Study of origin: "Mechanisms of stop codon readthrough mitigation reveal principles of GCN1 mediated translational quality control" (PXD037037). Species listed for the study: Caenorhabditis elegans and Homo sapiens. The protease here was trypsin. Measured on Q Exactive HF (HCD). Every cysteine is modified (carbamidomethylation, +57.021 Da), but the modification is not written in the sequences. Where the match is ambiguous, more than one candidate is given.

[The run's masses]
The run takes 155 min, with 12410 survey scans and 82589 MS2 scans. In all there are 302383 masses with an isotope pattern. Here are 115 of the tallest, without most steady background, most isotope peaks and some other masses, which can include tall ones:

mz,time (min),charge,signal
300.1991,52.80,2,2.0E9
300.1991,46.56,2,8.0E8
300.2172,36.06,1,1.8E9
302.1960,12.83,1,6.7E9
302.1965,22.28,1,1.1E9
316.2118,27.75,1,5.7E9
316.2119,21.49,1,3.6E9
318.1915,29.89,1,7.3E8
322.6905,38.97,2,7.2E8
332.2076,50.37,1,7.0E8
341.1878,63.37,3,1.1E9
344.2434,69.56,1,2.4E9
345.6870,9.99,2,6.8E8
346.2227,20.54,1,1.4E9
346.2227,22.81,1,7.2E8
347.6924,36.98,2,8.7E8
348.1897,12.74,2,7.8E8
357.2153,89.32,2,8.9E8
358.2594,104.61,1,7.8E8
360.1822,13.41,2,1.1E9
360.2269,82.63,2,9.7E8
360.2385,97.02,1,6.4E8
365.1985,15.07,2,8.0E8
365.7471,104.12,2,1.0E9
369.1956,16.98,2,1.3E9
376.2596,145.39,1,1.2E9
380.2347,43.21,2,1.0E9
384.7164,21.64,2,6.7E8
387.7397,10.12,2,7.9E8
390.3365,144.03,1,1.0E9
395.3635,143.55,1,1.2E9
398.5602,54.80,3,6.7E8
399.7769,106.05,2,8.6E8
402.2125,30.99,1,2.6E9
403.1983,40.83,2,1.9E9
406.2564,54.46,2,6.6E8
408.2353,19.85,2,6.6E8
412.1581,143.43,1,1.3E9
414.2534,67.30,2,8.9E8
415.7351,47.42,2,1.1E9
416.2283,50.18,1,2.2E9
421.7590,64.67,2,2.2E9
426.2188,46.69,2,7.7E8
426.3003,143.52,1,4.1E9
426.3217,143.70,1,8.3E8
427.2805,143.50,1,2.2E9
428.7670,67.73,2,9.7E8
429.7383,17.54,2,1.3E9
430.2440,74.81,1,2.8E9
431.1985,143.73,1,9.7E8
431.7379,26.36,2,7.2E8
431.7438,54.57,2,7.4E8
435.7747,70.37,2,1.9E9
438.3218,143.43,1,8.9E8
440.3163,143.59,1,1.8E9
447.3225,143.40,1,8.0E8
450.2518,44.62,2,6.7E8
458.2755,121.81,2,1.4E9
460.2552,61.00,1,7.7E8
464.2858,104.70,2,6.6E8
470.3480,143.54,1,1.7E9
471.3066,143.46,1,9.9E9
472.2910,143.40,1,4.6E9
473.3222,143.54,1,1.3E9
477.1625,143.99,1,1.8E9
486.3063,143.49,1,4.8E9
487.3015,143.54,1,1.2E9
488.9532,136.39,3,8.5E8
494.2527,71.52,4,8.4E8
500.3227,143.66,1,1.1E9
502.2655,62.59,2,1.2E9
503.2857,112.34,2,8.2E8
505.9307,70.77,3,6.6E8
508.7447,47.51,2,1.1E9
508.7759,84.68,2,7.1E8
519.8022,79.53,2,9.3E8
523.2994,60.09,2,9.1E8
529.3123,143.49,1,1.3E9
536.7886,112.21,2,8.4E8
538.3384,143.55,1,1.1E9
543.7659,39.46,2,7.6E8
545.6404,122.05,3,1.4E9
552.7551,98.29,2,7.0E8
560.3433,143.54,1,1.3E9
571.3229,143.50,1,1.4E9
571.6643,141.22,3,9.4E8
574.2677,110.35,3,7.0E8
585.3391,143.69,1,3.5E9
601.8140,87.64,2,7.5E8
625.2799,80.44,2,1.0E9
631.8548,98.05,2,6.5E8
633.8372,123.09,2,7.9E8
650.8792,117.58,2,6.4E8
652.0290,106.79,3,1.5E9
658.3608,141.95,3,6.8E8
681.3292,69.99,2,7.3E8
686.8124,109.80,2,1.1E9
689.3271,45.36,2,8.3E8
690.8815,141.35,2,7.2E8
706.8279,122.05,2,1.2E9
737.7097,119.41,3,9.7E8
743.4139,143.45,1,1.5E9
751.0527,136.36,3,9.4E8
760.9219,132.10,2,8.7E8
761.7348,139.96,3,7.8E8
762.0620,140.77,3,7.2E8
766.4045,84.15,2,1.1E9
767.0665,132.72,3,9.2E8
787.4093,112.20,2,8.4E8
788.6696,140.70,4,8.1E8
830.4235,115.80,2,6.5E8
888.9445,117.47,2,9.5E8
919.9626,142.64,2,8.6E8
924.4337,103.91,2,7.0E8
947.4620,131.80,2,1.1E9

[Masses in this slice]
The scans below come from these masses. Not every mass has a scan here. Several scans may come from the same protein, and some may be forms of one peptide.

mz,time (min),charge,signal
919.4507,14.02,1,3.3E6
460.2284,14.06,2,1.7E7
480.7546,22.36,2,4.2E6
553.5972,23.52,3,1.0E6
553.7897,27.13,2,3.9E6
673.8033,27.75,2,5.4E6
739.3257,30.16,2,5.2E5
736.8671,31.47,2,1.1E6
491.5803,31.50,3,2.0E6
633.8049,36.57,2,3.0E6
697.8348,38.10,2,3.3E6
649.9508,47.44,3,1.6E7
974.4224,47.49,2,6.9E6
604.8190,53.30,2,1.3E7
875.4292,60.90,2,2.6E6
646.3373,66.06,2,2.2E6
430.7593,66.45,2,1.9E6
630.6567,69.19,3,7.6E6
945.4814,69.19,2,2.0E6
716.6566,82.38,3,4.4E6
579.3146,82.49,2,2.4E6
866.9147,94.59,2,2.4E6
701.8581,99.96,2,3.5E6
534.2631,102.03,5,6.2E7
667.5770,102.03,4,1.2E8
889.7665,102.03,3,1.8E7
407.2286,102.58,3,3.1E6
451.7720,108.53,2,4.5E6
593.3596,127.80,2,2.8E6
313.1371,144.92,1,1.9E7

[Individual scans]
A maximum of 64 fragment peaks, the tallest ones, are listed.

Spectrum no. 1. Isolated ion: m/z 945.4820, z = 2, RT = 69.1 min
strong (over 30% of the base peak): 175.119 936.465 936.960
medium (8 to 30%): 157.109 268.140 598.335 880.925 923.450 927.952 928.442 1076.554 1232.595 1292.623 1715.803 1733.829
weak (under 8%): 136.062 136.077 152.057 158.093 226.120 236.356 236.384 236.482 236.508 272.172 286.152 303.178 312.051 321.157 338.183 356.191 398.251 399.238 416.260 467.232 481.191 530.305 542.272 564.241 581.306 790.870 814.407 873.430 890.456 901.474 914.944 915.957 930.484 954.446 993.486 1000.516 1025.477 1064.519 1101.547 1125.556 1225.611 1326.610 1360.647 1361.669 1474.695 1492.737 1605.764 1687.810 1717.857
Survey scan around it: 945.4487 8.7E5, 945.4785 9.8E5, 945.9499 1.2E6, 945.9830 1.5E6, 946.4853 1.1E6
Marked peaks: 157.109 [y1-H2O], 158.093 [y1-NH3], 175.119 [y1], 268.140 [b2-NH3], 286.152 [y2-NH3], 303.178 [y2], 356.191 [int. QNL], 398.251 [b3], 399.238 [y3-NH3], 416.260 [y3], 530.305 [y4], 542.272 [b10-H2O++], 581.306 [b5-NH3], 598.335 [b5], 814.407 [b7], 873.430 [y7-NH3], 890.456 [y7], 936.465 [prec-H2O++], 936.960 [prec-NH3++], 1000.516 [b9], 1076.554 [y9], 1101.547 [b10], 1232.595 [b11], 1292.623 [y11], 1360.647 [b12], 1474.695 [b13], 1605.764 [y14], 1733.829 [y15]
Peptide: RQLAESESVTMQNLQR (near certain)

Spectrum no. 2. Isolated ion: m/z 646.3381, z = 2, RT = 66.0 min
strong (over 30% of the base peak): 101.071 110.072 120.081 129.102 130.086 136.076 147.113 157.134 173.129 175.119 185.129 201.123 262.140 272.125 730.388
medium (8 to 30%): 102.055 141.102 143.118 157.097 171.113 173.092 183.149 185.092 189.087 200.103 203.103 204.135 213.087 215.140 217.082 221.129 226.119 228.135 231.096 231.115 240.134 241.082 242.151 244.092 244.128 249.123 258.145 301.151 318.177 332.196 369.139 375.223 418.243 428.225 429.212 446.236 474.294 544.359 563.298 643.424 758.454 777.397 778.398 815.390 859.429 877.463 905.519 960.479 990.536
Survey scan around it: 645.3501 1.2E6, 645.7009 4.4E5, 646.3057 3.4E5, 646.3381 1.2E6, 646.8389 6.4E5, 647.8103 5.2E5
Marked peaks: 101.071 [imm Q], 102.055 [imm E], 120.081 [imm F], 129.102 [y1-H2O], 130.086 [y1-NH3], 147.113 [y1], 157.134 [a2], 185.129 [b2], 204.135 [y2], 228.135 [int. GAV], 244.092 [int. EGG], 301.151 [y3-NH3], 318.177 [y3], 332.196 [b3], 428.225 [y4-H2O], 429.212 [y4-NH3], 446.236 [y4], 730.388 [y8], 859.429 [y9], 960.479 [y10]
Peptide: ALFTEGGAVQNGK (near certain)

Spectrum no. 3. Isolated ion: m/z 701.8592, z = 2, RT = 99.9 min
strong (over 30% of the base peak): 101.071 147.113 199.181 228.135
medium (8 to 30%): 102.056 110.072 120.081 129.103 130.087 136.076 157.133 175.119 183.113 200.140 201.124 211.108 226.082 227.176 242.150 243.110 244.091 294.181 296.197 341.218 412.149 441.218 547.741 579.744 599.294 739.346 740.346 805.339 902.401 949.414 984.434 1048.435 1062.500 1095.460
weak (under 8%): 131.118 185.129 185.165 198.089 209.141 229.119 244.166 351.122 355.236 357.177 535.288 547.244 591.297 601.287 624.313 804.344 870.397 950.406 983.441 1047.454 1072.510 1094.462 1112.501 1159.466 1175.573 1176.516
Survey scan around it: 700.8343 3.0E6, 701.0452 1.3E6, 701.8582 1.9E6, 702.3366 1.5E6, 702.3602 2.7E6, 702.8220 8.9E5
Marked peaks: 102.056 [imm E], 129.103 [y1-H2O], 130.087 [y1-NH3], 147.113 [y1], 200.140 [a2], 211.108 [b2-NH3], 228.135 [b2], 341.218 [b3], 357.177 [int. LNE], 591.297 [y5], 949.414 [y8], 1062.500 [y9], 1175.573 [y10]
Peptide: LNILNEDDDTIK (very likely)

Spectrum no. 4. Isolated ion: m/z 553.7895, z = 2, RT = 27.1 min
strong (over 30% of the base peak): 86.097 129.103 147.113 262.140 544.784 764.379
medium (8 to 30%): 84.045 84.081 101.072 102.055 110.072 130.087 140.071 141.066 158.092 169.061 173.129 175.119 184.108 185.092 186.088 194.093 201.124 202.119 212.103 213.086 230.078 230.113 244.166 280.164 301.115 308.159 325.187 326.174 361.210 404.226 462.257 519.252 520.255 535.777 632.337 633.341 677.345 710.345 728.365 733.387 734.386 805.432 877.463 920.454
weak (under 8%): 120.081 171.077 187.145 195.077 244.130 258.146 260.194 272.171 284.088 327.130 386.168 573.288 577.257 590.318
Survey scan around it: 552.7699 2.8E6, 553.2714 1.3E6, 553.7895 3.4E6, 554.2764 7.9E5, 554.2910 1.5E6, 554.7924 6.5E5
Marked peaks: 84.045 [imm Q-NH3], 84.081 [imm K-NH3], 86.097 [imm L/I], 101.072 [a1], 129.103 [y1-H2O], 130.087 [y1-NH3], 147.113 [y1], 173.129 [int. IS-CO], 201.124 [int. IS], 202.119 [a2], 212.103 [b2-H2O], 213.086 [b2-NH3], 230.113 [b2], 244.130 [y2-H2O], 262.140 [y2], 325.187 [b3-H2O], 326.174 [b3-NH3], 361.210 [y3], 462.257 [y4], 544.784 [prec-H2O++], 573.288 [y5-NH3], 590.318 [y5], 677.345 [y6], 728.365 [b7-H2O], 764.379 [y7], 877.463 [y8]
Peptide: QTISSQTVDK (near certain)

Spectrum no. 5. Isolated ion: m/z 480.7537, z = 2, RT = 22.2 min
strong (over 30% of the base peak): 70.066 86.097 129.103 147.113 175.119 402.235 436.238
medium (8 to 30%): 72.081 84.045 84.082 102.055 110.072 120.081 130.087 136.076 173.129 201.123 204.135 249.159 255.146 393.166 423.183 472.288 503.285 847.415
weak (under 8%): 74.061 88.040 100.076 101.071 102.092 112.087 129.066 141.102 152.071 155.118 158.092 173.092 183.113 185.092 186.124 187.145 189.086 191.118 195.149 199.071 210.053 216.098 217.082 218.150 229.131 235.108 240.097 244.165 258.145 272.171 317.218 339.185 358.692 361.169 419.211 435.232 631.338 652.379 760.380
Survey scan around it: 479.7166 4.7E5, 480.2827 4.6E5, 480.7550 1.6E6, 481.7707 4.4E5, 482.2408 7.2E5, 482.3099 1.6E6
Marked peaks: 70.066 [imm P], 74.061 [imm T], 84.045 [imm E-H2O], 84.082 [imm K-NH3], 86.097 [imm L/I], 101.071 [imm Q], 102.055 [imm E], 129.103 [y1-H2O], 130.087 [y1-NH3], 147.113 [y1], 173.129 [a2], 183.113 [b2-H2O], 201.123 [b2], 218.150 [y2], 402.235 [y4], 503.285 [y5], 631.338 [y6], 760.380 [y7], 847.415 [y8]
Peptide: LSEQTPSAK (near certain)

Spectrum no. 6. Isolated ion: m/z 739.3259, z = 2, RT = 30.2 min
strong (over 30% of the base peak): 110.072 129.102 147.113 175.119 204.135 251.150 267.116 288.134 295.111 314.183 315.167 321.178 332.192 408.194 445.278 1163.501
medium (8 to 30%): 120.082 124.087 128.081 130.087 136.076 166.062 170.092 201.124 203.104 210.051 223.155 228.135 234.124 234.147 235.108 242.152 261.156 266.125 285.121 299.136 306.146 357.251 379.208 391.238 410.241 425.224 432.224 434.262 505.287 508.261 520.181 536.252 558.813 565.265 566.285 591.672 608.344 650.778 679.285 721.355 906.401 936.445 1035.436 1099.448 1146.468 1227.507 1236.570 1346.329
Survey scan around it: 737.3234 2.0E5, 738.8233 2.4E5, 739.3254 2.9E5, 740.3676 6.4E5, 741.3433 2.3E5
Marked peaks: 110.072 [imm H], 120.082 [imm F], 175.119 [y1], 223.155 [a2], 251.150 [b2], 379.208 [b3], 432.224 [y3], 508.261 [b4], 906.401 [y7-CH4SO], 1099.448 [y8], 1163.501 [y9-CH4SO], 1227.507 [y9]
Peptide: LHQEFM[Oxidation]EDQER (near certain)

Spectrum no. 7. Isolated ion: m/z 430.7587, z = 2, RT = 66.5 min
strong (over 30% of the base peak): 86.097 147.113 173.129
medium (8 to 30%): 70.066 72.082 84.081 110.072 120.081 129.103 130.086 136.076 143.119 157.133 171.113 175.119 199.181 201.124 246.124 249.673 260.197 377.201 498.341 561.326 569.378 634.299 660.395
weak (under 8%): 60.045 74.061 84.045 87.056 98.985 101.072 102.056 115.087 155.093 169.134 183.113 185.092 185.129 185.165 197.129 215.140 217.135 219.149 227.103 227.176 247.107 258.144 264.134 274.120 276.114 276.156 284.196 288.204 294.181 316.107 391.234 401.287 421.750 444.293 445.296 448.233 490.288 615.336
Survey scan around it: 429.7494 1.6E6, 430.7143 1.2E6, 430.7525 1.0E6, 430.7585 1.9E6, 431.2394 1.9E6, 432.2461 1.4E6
Marked peaks: 60.045 [a1], 72.082 [imm V], 74.061 [imm T], 84.045 [imm E-H2O], 84.081 [imm K-NH3], 86.097 [imm L/I], 102.056 [imm E], 129.103 [y1-H2O], 130.086 [y1-NH3], 143.119 [int. VA-CO], 147.113 [y1], 157.133 [int. AL-CO], 171.113 [int. VA], 173.129 [a2], 183.113 [b2-H2O], 185.129 [int. AL], 197.129 [int. LT-H2O], 201.124 [b2], 215.140 [int. LT], 258.144 [y2-H2O], 276.156 [y2], 284.196 [int. LVA], 377.201 [y3], 421.750 [prec-H2O++], 490.288 [y4], 561.326 [y5], 660.395 [y6]
Peptide: SLVALTEK (near certain)

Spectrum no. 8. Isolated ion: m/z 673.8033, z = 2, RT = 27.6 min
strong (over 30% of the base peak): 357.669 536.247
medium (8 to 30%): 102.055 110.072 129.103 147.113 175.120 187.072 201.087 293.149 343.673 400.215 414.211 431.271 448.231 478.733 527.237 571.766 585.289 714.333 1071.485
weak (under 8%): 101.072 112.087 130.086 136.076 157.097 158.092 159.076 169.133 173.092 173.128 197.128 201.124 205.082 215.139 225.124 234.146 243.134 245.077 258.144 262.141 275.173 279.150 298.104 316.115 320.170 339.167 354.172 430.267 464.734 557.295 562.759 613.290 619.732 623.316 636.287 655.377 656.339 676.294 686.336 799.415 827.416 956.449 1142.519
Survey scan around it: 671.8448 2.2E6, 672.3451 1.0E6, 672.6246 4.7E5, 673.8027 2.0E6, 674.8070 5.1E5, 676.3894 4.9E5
Marked peaks: 101.072 [imm Q], 102.055 [imm E], 110.072 [imm H], 112.087 [imm R-NH3], 136.076 [imm Y], 173.092 [int. AE-CO], 187.072 [y2-H2O], 201.087 [int. AE], 205.082 [y2], 215.139 [int. EL-CO], 225.124 [int. EL-H2O], 243.134 [int. EL], 245.077 [int. ED], 298.104 [int. EDA-H2O], 316.115 [int. EDA], 320.170 [b2], 357.669 [b5++], 414.211 [b6++], 448.231 [b3], 478.733 [b7++], 527.237 [b8-H2O++], 536.247 [b8++], 557.295 [a4], 562.759 [b9-H2O++], 571.766 [b9++], 585.289 [b4], 636.287 [b10++], 686.336 [a5], 714.333 [b5], 827.416 [b6], 1071.485 [b8], 1142.519 [b9]
Peptide: RYQHELEDAEG (near certain)

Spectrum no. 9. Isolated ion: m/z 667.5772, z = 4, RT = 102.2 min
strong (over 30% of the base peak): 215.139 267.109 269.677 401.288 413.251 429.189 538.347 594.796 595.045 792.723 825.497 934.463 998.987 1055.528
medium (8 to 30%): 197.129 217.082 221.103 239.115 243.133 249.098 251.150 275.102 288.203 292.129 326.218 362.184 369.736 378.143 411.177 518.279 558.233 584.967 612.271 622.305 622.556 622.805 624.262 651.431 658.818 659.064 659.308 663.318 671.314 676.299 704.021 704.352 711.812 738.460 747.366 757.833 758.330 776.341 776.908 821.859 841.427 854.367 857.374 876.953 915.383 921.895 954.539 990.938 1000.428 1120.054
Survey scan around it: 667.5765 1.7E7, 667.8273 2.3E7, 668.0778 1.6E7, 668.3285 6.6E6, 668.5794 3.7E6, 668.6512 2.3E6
Marked peaks: 215.139 [int. EL-CO], 217.082 [int. ES], 239.115 [int. HE-CO], 243.133 [int. EL], 249.098 [int. HE-H2O], 251.150 [int. LH], 267.109 [int. HE], 269.677 [y4++], 275.102 [b2-NH3], 288.203 [y2], 292.129 [b2], 326.218 [y5++], 369.736 [y6++], 401.288 [y3], 411.177 [b3-H2O], 413.251 [y7++], 429.189 [b3], 518.279 [y14+++], 538.347 [y4], 558.233 [b4], 584.967 [y16+++], 594.796 [y21++++], 595.045 [y21++++ isotope], 651.431 [y5], 663.318 [prec-NH3++++], 671.314 [b5], 704.021 [y19+++], 704.352 [y19+++ isotope], 738.460 [y6], 757.833 [b13++], 758.330 [b13++ isotope], 776.908 [y14++], 792.723 [y21+++], 821.859 [b14++], 825.497 [y7], 841.427 [y15++], 857.374 [b15++], 876.953 [y16++], 915.383 [b7], 921.895 [b16++], 934.463 [y17++], 954.539 [y8], 998.987 [y18++], 1000.428 [b18-NH3++], 1055.528 [y19++], 1120.054 [y20++]
Peptide: YQHELEDAEGRADQAESSLHLIR (near certain)

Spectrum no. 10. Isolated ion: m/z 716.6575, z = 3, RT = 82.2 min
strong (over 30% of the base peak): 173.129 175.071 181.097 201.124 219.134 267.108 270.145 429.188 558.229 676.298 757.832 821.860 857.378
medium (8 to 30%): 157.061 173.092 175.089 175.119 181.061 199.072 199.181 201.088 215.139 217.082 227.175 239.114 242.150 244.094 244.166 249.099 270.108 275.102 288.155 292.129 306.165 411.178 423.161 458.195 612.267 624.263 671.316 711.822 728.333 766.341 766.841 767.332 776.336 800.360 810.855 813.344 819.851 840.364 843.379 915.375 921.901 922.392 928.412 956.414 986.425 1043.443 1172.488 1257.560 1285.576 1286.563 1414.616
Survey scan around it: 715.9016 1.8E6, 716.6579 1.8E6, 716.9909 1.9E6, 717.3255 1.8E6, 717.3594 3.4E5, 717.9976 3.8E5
Relative to scan 9, the neutral mass is about 519.33 Da lighter. Recurring here: that scan's b3, b4, b5, b7, b13++, b14++, b15++ and b16++. Moved by the same mass: scan 9's y6 to 219.134 (y2 here), y7 to 306.165 (y3 here).
Marked peaks: 157.061 [int. SS-H2O], 173.092 [int. AE-CO], 175.071 [int. SS], 199.072 [int. ES-H2O], 201.088 [int. AE], 201.124 [y2-H2O], 217.082 [int. ES], 219.134 [y2], 239.114 [int. HE-CO], 244.094 [int. DQ], 249.099 [int. HE-H2O], 267.108 [int. HE], 275.102 [b2-NH3], 288.155 [y3-H2O], 292.129 [b2], 306.165 [y3], 411.178 [b3-H2O], 429.188 [b3], 458.195 [b7++], 558.229 [b4], 671.316 [b5], 757.832 [b13++], 800.360 [b6], 813.344 [b14-NH3++], 821.860 [b14++], 857.378 [b15++], 915.375 [b7], 921.901 [b16++], 956.414 [b17-H2O++], 986.425 [b8], 1172.488 [b10]
Peptide: YQHELEDAEGRADQAESSL (near certain)

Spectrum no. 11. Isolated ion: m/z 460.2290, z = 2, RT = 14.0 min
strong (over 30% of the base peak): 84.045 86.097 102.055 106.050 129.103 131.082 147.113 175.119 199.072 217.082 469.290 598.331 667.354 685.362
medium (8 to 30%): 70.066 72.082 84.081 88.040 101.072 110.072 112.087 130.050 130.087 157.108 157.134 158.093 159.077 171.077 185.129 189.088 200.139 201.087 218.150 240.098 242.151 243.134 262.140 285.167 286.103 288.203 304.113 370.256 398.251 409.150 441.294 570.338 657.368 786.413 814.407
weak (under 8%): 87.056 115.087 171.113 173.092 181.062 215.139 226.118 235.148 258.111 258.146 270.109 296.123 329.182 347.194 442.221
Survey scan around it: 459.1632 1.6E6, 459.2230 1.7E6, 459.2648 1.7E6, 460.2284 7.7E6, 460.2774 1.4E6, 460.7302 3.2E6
Against scan 1, this peptide measures about 970.51 Da lighter. Shared peaks include that scan's b3, b5 and b7. Shifted by that mass: that scan's y9 to 106.050 (y1 here).
Marked peaks: 84.045 [imm E-H2O], 86.097 [imm L/I], 88.040 [y1-H2O], 101.072 [imm Q], 102.055 [imm E], 106.050 [y1], 112.087 [imm R-NH3], 217.082 [y2-H2O], 235.148 [b4++], 285.167 [b2], 304.113 [y3-H2O], 370.256 [a3], 398.251 [b3], 441.294 [a4], 469.290 [b4], 570.338 [a5], 598.331 [b5], 657.368 [a6], 667.354 [b6-H2O], 685.362 [b6], 786.413 [a7], 814.407 [b7]
Peptide: RQLAESES (near certain)

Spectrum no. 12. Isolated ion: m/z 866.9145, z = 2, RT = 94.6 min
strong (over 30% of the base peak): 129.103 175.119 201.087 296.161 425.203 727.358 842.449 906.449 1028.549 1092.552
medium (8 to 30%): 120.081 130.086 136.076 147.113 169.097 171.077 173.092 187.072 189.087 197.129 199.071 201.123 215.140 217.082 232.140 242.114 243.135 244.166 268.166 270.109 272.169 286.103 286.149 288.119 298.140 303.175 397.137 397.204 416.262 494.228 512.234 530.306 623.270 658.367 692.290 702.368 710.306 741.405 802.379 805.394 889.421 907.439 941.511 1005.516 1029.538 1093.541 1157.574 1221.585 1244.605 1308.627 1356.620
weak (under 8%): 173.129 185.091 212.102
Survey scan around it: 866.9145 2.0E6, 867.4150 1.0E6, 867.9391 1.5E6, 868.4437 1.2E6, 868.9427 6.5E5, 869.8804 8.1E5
Against scan 1, this peptide measures about 157.13 Da lighter. Recurring here: that scan's y1, y2, y3 and y4.
Marked peaks: 173.092 [int. AE-CO], 173.129 [int. VT-CO], 175.119 [y1], 189.087 [int. ES-CO], 197.129 [a2], 199.071 [int. ES-H2O], 201.087 [int. AE], 201.123 [int. VT], 217.082 [int. ES], 268.166 [a3], 270.109 [int. AES-H2O], 286.149 [y2-NH3], 288.119 [int. AES], 296.161 [b3], 303.175 [y2], 416.262 [y3], 425.203 [b4], 494.228 [b5-H2O], 512.234 [b5], 530.306 [y4], 623.270 [b6-H2O], 658.367 [y5], 710.306 [b7-H2O], 741.405 [y6-CH4SO], 802.379 [y14-H2O++], 805.394 [y6], 842.449 [y7-CH4SO], 889.421 [y7-NH3], 906.449 [y7], 941.511 [y8-CH4SO], 1005.516 [y8], 1028.549 [y9-CH4SO], 1092.552 [y9], 1221.585 [y10], 1308.627 [y11]
Peptide: [Gln->pyro-Glu]-QLAESESVTM[Oxidation]QNLQR (near certain)

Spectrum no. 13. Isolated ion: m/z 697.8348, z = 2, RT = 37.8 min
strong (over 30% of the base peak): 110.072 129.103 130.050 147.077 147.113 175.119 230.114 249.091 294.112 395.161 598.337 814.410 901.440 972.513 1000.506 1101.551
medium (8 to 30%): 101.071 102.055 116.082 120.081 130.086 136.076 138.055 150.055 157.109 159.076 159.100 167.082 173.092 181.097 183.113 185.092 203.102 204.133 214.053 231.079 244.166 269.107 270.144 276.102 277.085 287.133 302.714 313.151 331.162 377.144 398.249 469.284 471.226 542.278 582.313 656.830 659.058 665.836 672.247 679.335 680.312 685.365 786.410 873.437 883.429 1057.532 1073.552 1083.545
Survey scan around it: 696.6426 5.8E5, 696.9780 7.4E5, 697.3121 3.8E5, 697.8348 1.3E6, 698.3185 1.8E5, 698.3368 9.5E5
Relative to scan 11, this peptide measures about 475.21 Da heavier. Recurring here: that scan's b3, b4, b5, b6 and b7.
Marked peaks: 101.071 [imm Q], 102.055 [imm E], 130.050 [y1-NH3], 147.077 [y1], 230.114 [y2-CH4SO], 276.102 [y2-H2O], 277.085 [y2-NH3], 294.112 [y2], 331.162 [y3-CH4SO], 377.144 [y3-H2O], 395.161 [y3], 398.249 [b3], 469.284 [b4], 542.278 [b10-H2O++], 598.337 [b5], 665.836 [prec-CH4SO++], 685.365 [b6], 786.410 [a7], 814.410 [b7], 883.429 [b8-H2O], 901.440 [b8], 972.513 [a9], 1000.506 [b9], 1083.545 [b10-H2O], 1101.551 [b10]
Peptide: RQLAESESVTM[Oxidation]Q (near certain)

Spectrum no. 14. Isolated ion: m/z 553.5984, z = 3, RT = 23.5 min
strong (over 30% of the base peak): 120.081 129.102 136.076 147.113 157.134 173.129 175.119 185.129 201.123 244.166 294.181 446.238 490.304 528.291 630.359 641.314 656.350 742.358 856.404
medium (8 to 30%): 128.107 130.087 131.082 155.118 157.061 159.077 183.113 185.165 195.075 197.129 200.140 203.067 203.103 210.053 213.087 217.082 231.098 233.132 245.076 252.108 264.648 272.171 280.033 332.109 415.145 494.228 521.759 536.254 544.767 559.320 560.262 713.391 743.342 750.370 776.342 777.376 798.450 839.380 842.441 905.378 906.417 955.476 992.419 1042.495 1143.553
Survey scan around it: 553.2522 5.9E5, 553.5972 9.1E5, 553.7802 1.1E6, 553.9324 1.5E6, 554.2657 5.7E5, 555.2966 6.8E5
Marked peaks: 157.134 [a2], 175.119 [y1], 185.129 [b2], 244.166 [a3], 332.109 [int. SDE], 521.759 [y9++], 641.314 [y5], 742.358 [y6], 839.380 [y7-NH3], 856.404 [y7], 955.476 [y8], 1042.495 [y9], 1143.553 [y10]
Peptide: IASDETSVNTSQNHR (near certain)
Further peaks fit a co-eluting peptide: LSETDCQPR (2+, m/z 553.25): 201.123 [b2], 272.171 [y2], 560.262 [y4], 776.342 [y6], 905.378 [y7], 992.419 [y8]

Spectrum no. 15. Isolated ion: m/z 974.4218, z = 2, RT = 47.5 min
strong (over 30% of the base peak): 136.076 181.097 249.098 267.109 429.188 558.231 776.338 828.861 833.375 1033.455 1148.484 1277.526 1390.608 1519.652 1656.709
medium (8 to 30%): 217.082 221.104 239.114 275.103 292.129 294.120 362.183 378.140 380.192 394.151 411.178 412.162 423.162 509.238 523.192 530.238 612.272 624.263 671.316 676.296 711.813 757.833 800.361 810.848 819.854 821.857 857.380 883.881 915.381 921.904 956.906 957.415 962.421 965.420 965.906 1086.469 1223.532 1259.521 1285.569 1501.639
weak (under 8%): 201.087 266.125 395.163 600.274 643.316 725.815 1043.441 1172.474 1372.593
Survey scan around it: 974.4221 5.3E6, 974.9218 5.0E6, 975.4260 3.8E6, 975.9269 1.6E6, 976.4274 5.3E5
Against scan 10, the neutral mass is about 200.12 Da lighter. Recurring here: that scan's b4, b5, b6, b7, b13++, b14++, b15++ and b16++.
Marked peaks: 136.076 [imm Y], 201.087 [int. AE], 217.082 [y2-H2O], 239.114 [int. HE-CO], 249.098 [int. HE-H2O], 266.125 [int. QH], 267.109 [int. HE], 275.103 [b2-NH3], 292.129 [b2], 362.183 [int. HEL-H2O], 380.192 [int. HEL], 411.178 [b3-H2O], 412.162 [b3-NH3], 429.188 [b3], 509.238 [int. HELE], 530.238 [a4], 558.231 [b4], 643.316 [a5], 671.316 [b5], 757.833 [b13++], 800.361 [b6], 819.854 [y15-H2O++], 821.857 [b14++], 828.861 [y15++], 833.375 [y8], 857.380 [b15++], 883.881 [y16-H2O++], 915.381 [b7], 921.904 [b16++], 962.421 [y9], 965.420 [prec-H2O++], 965.906 [prec-NH3++], 1033.455 [y10], 1148.484 [y11], 1259.521 [y12-H2O], 1277.526 [y12], 1372.593 [y13-H2O], 1390.608 [y13], 1501.639 [y14-H2O], 1519.652 [y14], 1656.709 [y15]
Peptide: YQHELEDAEGRADQAES (near certain)

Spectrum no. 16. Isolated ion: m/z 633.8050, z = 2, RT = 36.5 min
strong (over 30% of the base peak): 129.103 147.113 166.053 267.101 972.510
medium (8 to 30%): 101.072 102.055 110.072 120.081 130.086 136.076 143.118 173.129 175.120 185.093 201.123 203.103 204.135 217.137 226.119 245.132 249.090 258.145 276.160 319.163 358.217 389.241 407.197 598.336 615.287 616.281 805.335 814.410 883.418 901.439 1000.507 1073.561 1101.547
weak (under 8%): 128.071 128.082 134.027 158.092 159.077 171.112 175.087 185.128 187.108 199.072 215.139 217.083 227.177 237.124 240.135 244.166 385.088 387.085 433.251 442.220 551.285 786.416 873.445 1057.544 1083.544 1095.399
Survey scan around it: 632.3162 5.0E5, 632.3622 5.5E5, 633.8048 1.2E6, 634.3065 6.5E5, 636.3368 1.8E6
Relative to scan 13, the neutral mass is about 128.06 Da lighter. Shared peaks include scan 13's b5, b7, b8, b9 and b10. Moved by the same mass: that scan's y2 to 166.053 (y1 here), y3 to 267.101 (y2 here).
Marked peaks: 101.072 [imm Q], 102.055 [imm E], 166.053 [y1], 203.103 [y2-CH4SO], 249.090 [y2-H2O], 267.101 [y2], 442.220 [b8-H2O++], 551.285 [b10++], 598.336 [b5], 786.416 [a7], 814.410 [b7], 873.445 [a8], 883.418 [b8-H2O], 901.439 [b8], 972.510 [a9], 1000.507 [b9], 1073.561 [a10], 1083.544 [b10-H2O], 1101.547 [b10]
Peptide: RQLAESESVTM[Oxidation] (near certain)

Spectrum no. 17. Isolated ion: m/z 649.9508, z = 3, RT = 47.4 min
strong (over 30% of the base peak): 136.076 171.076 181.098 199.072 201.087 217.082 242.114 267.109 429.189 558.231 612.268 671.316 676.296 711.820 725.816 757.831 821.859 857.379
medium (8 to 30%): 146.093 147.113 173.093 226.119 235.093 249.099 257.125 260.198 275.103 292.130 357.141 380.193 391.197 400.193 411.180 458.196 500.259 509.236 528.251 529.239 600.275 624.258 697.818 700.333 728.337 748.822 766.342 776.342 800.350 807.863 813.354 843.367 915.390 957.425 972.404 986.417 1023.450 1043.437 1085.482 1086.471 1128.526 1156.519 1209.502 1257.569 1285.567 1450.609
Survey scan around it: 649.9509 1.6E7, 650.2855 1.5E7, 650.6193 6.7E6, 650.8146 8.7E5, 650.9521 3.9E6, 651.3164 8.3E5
The same neutral mass as scan 15, in a different charge state and at about the same time. The peaks in common include scan 15's b3, b4, b5, b6, b7, b13++, b14++ and b15++.
Marked peaks: 136.076 [imm Y], 217.082 [y2-H2O], 235.093 [y2], 275.103 [b2-NH3], 292.130 [b2], 380.193 [int. HEL], 400.193 [int. GRAD], 411.180 [b3-H2O], 429.189 [b3], 458.196 [b7++], 509.236 [int. HELE], 558.231 [b4], 671.316 [b5], 748.822 [b13-H2O++], 757.831 [b13++], 800.350 [b6], 813.354 [b14-NH3++], 821.859 [b14++], 857.379 [b15++], 915.390 [b7], 986.417 [b8]
Peptide: YQHELEDAEGRADQAES (near certain)

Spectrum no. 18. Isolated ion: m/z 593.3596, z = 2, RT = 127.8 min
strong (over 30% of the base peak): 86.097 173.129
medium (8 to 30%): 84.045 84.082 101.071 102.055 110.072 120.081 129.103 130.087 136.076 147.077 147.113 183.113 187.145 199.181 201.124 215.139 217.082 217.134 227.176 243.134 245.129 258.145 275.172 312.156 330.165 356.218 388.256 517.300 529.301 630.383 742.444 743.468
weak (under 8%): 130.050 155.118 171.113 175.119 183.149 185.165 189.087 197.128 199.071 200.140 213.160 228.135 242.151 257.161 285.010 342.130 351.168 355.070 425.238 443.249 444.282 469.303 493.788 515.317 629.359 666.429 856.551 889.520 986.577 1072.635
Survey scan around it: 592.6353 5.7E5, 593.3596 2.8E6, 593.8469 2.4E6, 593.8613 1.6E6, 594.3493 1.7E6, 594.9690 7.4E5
Marked peaks: 84.045 [imm E-H2O], 84.082 [imm K-NH3], 86.097 [imm L/I], 101.071 [imm Q], 102.055 [imm E], 129.103 [y1-H2O], 130.087 [y1-NH3], 147.113 [y1], 173.129 [a2], 183.113 [b2-H2O], 189.087 [int. SE-CO], 199.071 [int. SE-H2O], 199.181 [int. LL-CO], 201.124 [b2], 215.139 [int. EL-CO], 217.082 [int. SE], 227.176 [int. LL], 242.151 [int. LQ], 243.134 [int. EL], 257.161 [y2-H2O], 258.145 [y2-NH3], 275.172 [y2], 312.156 [b3-H2O], 330.165 [b3], 356.218 [int. ELL], 388.256 [y3], 425.238 [b4-H2O], 443.249 [b4], 469.303 [int. ELLI], 517.300 [y4], 630.383 [y5], 743.468 [y6], 856.551 [y7], 1072.635 [y9]
Peptide: LSELLIELQK (near certain)
Further peaks fit a co-eluting peptide: SLPFLNAPTVK (2+, m/z 593.85): 444.282 [y4], 515.317 [y5], 629.359 [y6], 742.444 [y7], 889.520 [y8]

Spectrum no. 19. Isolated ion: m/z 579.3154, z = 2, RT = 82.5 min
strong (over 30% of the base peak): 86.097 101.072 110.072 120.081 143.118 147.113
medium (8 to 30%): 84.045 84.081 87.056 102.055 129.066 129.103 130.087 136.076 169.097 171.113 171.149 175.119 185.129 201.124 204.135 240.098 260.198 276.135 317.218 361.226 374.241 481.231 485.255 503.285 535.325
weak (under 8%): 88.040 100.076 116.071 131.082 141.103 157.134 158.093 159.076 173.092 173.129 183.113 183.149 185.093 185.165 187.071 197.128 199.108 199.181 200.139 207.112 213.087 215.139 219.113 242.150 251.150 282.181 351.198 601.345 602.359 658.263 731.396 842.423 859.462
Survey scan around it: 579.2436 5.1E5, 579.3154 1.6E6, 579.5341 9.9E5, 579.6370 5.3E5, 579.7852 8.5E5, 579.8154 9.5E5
Marked peaks: 84.045 [imm E-H2O], 84.081 [imm K-NH3], 86.097 [imm L/I], 87.056 [imm N], 101.072 [imm Q], 102.055 [imm E], 129.103 [y1-H2O], 130.087 [y1-NH3], 143.118 [a2], 147.113 [y1], 171.113 [b2], 260.198 [y2], 374.241 [y3], 485.255 [y8-H2O++], 503.285 [y4], 602.359 [y5], 731.396 [y6], 842.423 [y7-NH3], 859.462 [y7]
Peptide: GLQQEVENLK (near certain)

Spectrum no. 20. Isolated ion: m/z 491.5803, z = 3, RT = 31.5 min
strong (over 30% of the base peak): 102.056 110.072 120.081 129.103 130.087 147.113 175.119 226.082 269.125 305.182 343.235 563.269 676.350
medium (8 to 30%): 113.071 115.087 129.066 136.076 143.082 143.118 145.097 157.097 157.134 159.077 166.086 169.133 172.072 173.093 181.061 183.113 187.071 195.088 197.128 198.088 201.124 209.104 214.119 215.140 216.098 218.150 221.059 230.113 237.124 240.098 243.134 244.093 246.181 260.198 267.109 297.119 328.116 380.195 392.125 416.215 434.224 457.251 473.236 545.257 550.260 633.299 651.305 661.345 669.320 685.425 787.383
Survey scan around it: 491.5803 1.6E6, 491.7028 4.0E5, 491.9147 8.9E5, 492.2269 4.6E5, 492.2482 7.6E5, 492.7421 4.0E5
Marked peaks: 102.056 [imm E], 110.072 [imm H], 129.103 [y1-H2O], 130.087 [y1-NH3], 147.113 [y1], 201.124 [y2-NH3], 209.104 [y4-NH3++], 215.140 [a2], 218.150 [y2], 243.134 [b2], 305.182 [y3], 380.195 [b3], 416.215 [y4-H2O], 434.224 [y4], 545.257 [y5-H2O], 550.260 [b5-H2O], 563.269 [y5], 651.305 [b6-H2O], 669.320 [b6], 676.350 [y6], 787.383 [y7-NH3]
Peptide: LEHSTTQIEESAK (near certain)

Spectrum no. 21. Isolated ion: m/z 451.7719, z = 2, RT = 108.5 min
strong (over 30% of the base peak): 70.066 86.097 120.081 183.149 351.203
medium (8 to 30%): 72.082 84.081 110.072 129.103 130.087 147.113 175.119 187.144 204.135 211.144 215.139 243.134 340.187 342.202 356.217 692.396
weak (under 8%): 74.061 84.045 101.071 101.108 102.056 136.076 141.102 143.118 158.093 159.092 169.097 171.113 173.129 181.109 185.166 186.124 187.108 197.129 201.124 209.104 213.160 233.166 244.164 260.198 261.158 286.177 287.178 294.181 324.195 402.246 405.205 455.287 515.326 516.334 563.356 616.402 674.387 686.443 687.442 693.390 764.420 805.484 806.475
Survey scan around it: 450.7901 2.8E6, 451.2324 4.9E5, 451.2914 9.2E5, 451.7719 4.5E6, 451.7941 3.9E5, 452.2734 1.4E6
Marked peaks: 70.066 [imm P], 72.082 [imm V], 84.045 [imm E-H2O], 84.081 [imm K-NH3], 86.097 [imm L/I], 101.108 [imm K], 102.056 [imm E], 120.081 [imm F], 129.103 [y1-H2O], 130.087 [y1-NH3], 147.113 [y1], 183.149 [a2], 185.166 [int. IV-CO], 186.124 [y2-H2O], 187.108 [y2-NH3], 204.135 [y2], 211.144 [b2], 213.160 [int. IV], 215.139 [int. LE-CO], 243.134 [int. LE], 324.195 [int. EIV-H2O], 340.187 [b3], 342.202 [int. EIV], 351.203 [y3], 356.217 [int. LEI], 455.287 [int. LEIV], 563.356 [y5], 674.387 [y6-H2O], 692.396 [y6], 805.484 [y7]
Peptide: PLEIVFGK (near certain)

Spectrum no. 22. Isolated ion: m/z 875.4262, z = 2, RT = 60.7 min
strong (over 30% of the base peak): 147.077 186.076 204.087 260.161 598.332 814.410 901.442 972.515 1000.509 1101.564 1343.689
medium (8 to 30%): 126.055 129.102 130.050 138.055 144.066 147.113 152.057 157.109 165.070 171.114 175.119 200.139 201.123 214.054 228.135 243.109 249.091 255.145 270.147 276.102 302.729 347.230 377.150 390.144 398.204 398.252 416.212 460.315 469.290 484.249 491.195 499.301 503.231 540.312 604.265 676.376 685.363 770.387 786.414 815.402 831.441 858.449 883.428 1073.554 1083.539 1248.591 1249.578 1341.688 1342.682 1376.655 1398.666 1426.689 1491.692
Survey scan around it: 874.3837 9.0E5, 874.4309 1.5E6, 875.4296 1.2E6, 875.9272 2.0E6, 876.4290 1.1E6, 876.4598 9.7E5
Compared with scan 13, this peptide measures about 355.18 Da heavier. The peaks in common include scan 13's b4, b5, b6, b7, b8, b9, b10 and y1.
Marked peaks: 130.050 [y1-NH3], 147.077 [y1], 260.161 [y2], 377.150 [int. TM[Oxidation]Q], 390.144 [int. M[Oxidation]QN], 398.252 [b3], 469.290 [b4], 491.195 [int. TM[Oxidation]QN], 503.231 [int. M[Oxidation]QNL], 598.332 [b5], 685.363 [b6], 786.414 [a7], 814.410 [b7], 883.428 [b8-H2O], 901.442 [b8], 972.515 [a9], 1000.509 [b9], 1083.539 [b10-H2O], 1101.564 [b10], 1248.591 [b11], 1376.655 [b12], 1426.689 [b13-CH4SO]
Peptide: RQLAESESVTM[Oxidation]QNLQ (near certain)

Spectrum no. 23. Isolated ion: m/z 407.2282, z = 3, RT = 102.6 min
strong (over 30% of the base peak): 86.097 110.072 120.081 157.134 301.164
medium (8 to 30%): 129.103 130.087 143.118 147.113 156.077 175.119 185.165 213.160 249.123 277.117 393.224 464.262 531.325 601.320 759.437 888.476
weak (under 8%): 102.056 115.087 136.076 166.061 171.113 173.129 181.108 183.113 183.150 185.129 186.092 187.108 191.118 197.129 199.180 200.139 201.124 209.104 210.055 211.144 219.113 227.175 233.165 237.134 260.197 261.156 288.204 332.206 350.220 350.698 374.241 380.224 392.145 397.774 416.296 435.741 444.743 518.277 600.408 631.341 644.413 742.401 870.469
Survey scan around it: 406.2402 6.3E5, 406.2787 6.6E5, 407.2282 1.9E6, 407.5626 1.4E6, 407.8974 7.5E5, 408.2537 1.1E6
Marked peaks: 86.097 [imm L/I], 102.056 [imm E], 120.081 [imm F], 129.103 [y1-H2O], 130.087 [y1-NH3], 147.113 [y1], 157.134 [a2], 185.129 [b2], 200.139 [y3-NH3++], 249.123 [int. FE-CO], 260.197 [y2], 277.117 [int. FE], 380.224 [y6++], 392.145 [int. FED], 416.296 [y3], 435.741 [y7-H2O++], 444.743 [y7++], 518.277 [y8++], 531.325 [y4], 644.413 [y5], 759.437 [y6], 870.469 [y7-H2O], 888.476 [y7]
Peptide: AIFEDIDRLK (near certain)

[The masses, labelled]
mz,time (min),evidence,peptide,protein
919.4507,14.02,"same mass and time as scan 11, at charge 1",RQLAESES,unc-15
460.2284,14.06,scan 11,RQLAESES,unc-15
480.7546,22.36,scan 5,LSEQTPSAK,cab-1
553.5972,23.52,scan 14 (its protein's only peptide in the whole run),IASDETSVNTSQNHR,npp-7 (rests on one peptide)
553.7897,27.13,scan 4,QTISSQTVDK,cab-1
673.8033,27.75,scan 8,RYQHELEDAEG,unc-15
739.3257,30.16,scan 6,LHQEFM[Oxidation]EDQER,bra-1
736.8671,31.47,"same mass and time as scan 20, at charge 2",LEHSTTQIEESAK,cogc-4
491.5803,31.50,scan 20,LEHSTTQIEESAK,cogc-4
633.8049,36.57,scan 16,RQLAESESVTM[Oxidation],unc-15
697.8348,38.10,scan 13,RQLAESESVTM[Oxidation]Q,unc-15
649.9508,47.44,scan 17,YQHELEDAEGRADQAES,unc-15
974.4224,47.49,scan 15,YQHELEDAEGRADQAES,unc-15
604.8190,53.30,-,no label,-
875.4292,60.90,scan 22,RQLAESESVTM[Oxidation]QNLQ,unc-15
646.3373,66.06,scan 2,ALFTEGGAVQNGK,cab-1
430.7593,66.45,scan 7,SLVALTEK,bra-1
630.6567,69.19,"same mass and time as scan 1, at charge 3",RQLAESESVTMQNLQR,unc-15
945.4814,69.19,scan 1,RQLAESESVTMQNLQR,unc-15
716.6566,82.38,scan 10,YQHELEDAEGRADQAESSL,unc-15
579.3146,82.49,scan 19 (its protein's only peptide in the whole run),GLQQEVENLK,spdl-1 (rests on one peptide)
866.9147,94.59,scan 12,[Gln->pyro-Glu]-QLAESESVTM[Oxidation]QNLQR,unc-15
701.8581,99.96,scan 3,LNILNEDDDTIK,Choline/carnitine acyltransferase domain-containing protein (A0A486WVT5)
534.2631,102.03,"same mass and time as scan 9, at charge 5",YQHELEDAEGRADQAESSLHLIR,unc-15
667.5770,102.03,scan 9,YQHELEDAEGRADQAESSLHLIR,unc-15
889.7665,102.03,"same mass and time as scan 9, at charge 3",YQHELEDAEGRADQAESSLHLIR,unc-15
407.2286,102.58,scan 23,AIFEDIDRLK,Kinesin motor domain-containing protein (X5M5W2)
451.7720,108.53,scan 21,PLEIVFGK,aipr-1
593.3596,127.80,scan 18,LSELLIELQK,cogc-4
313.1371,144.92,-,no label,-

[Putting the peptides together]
- Scans 1, 8, 9, 10, 11, 12, 13, 15, 16, 17 and 22: 10 peptides of Paramyosin (unc-15, P10567). These scans cover residues 808-823 and 826-849 of its 872 residues.
- Scans 2, 4 and 5: 3 peptides of Protein cab-1 (cab-1, Q93249). These scans cover residues 63-75, 221-229 and 270-279 of its 425 residues.
- Scans 6 and 7: 2 peptides of MYND-type domain-containing protein (bra-1, Q20741). These scans cover residues 55-73 of its 183 residues.
- Scans 18 and 20: 2 peptides of Conserved oligomeric Golgi complex subunit 4 (cogc-4, Q95XZ0). These scans cover residues 571-580 and 599-611 of its 801 residues.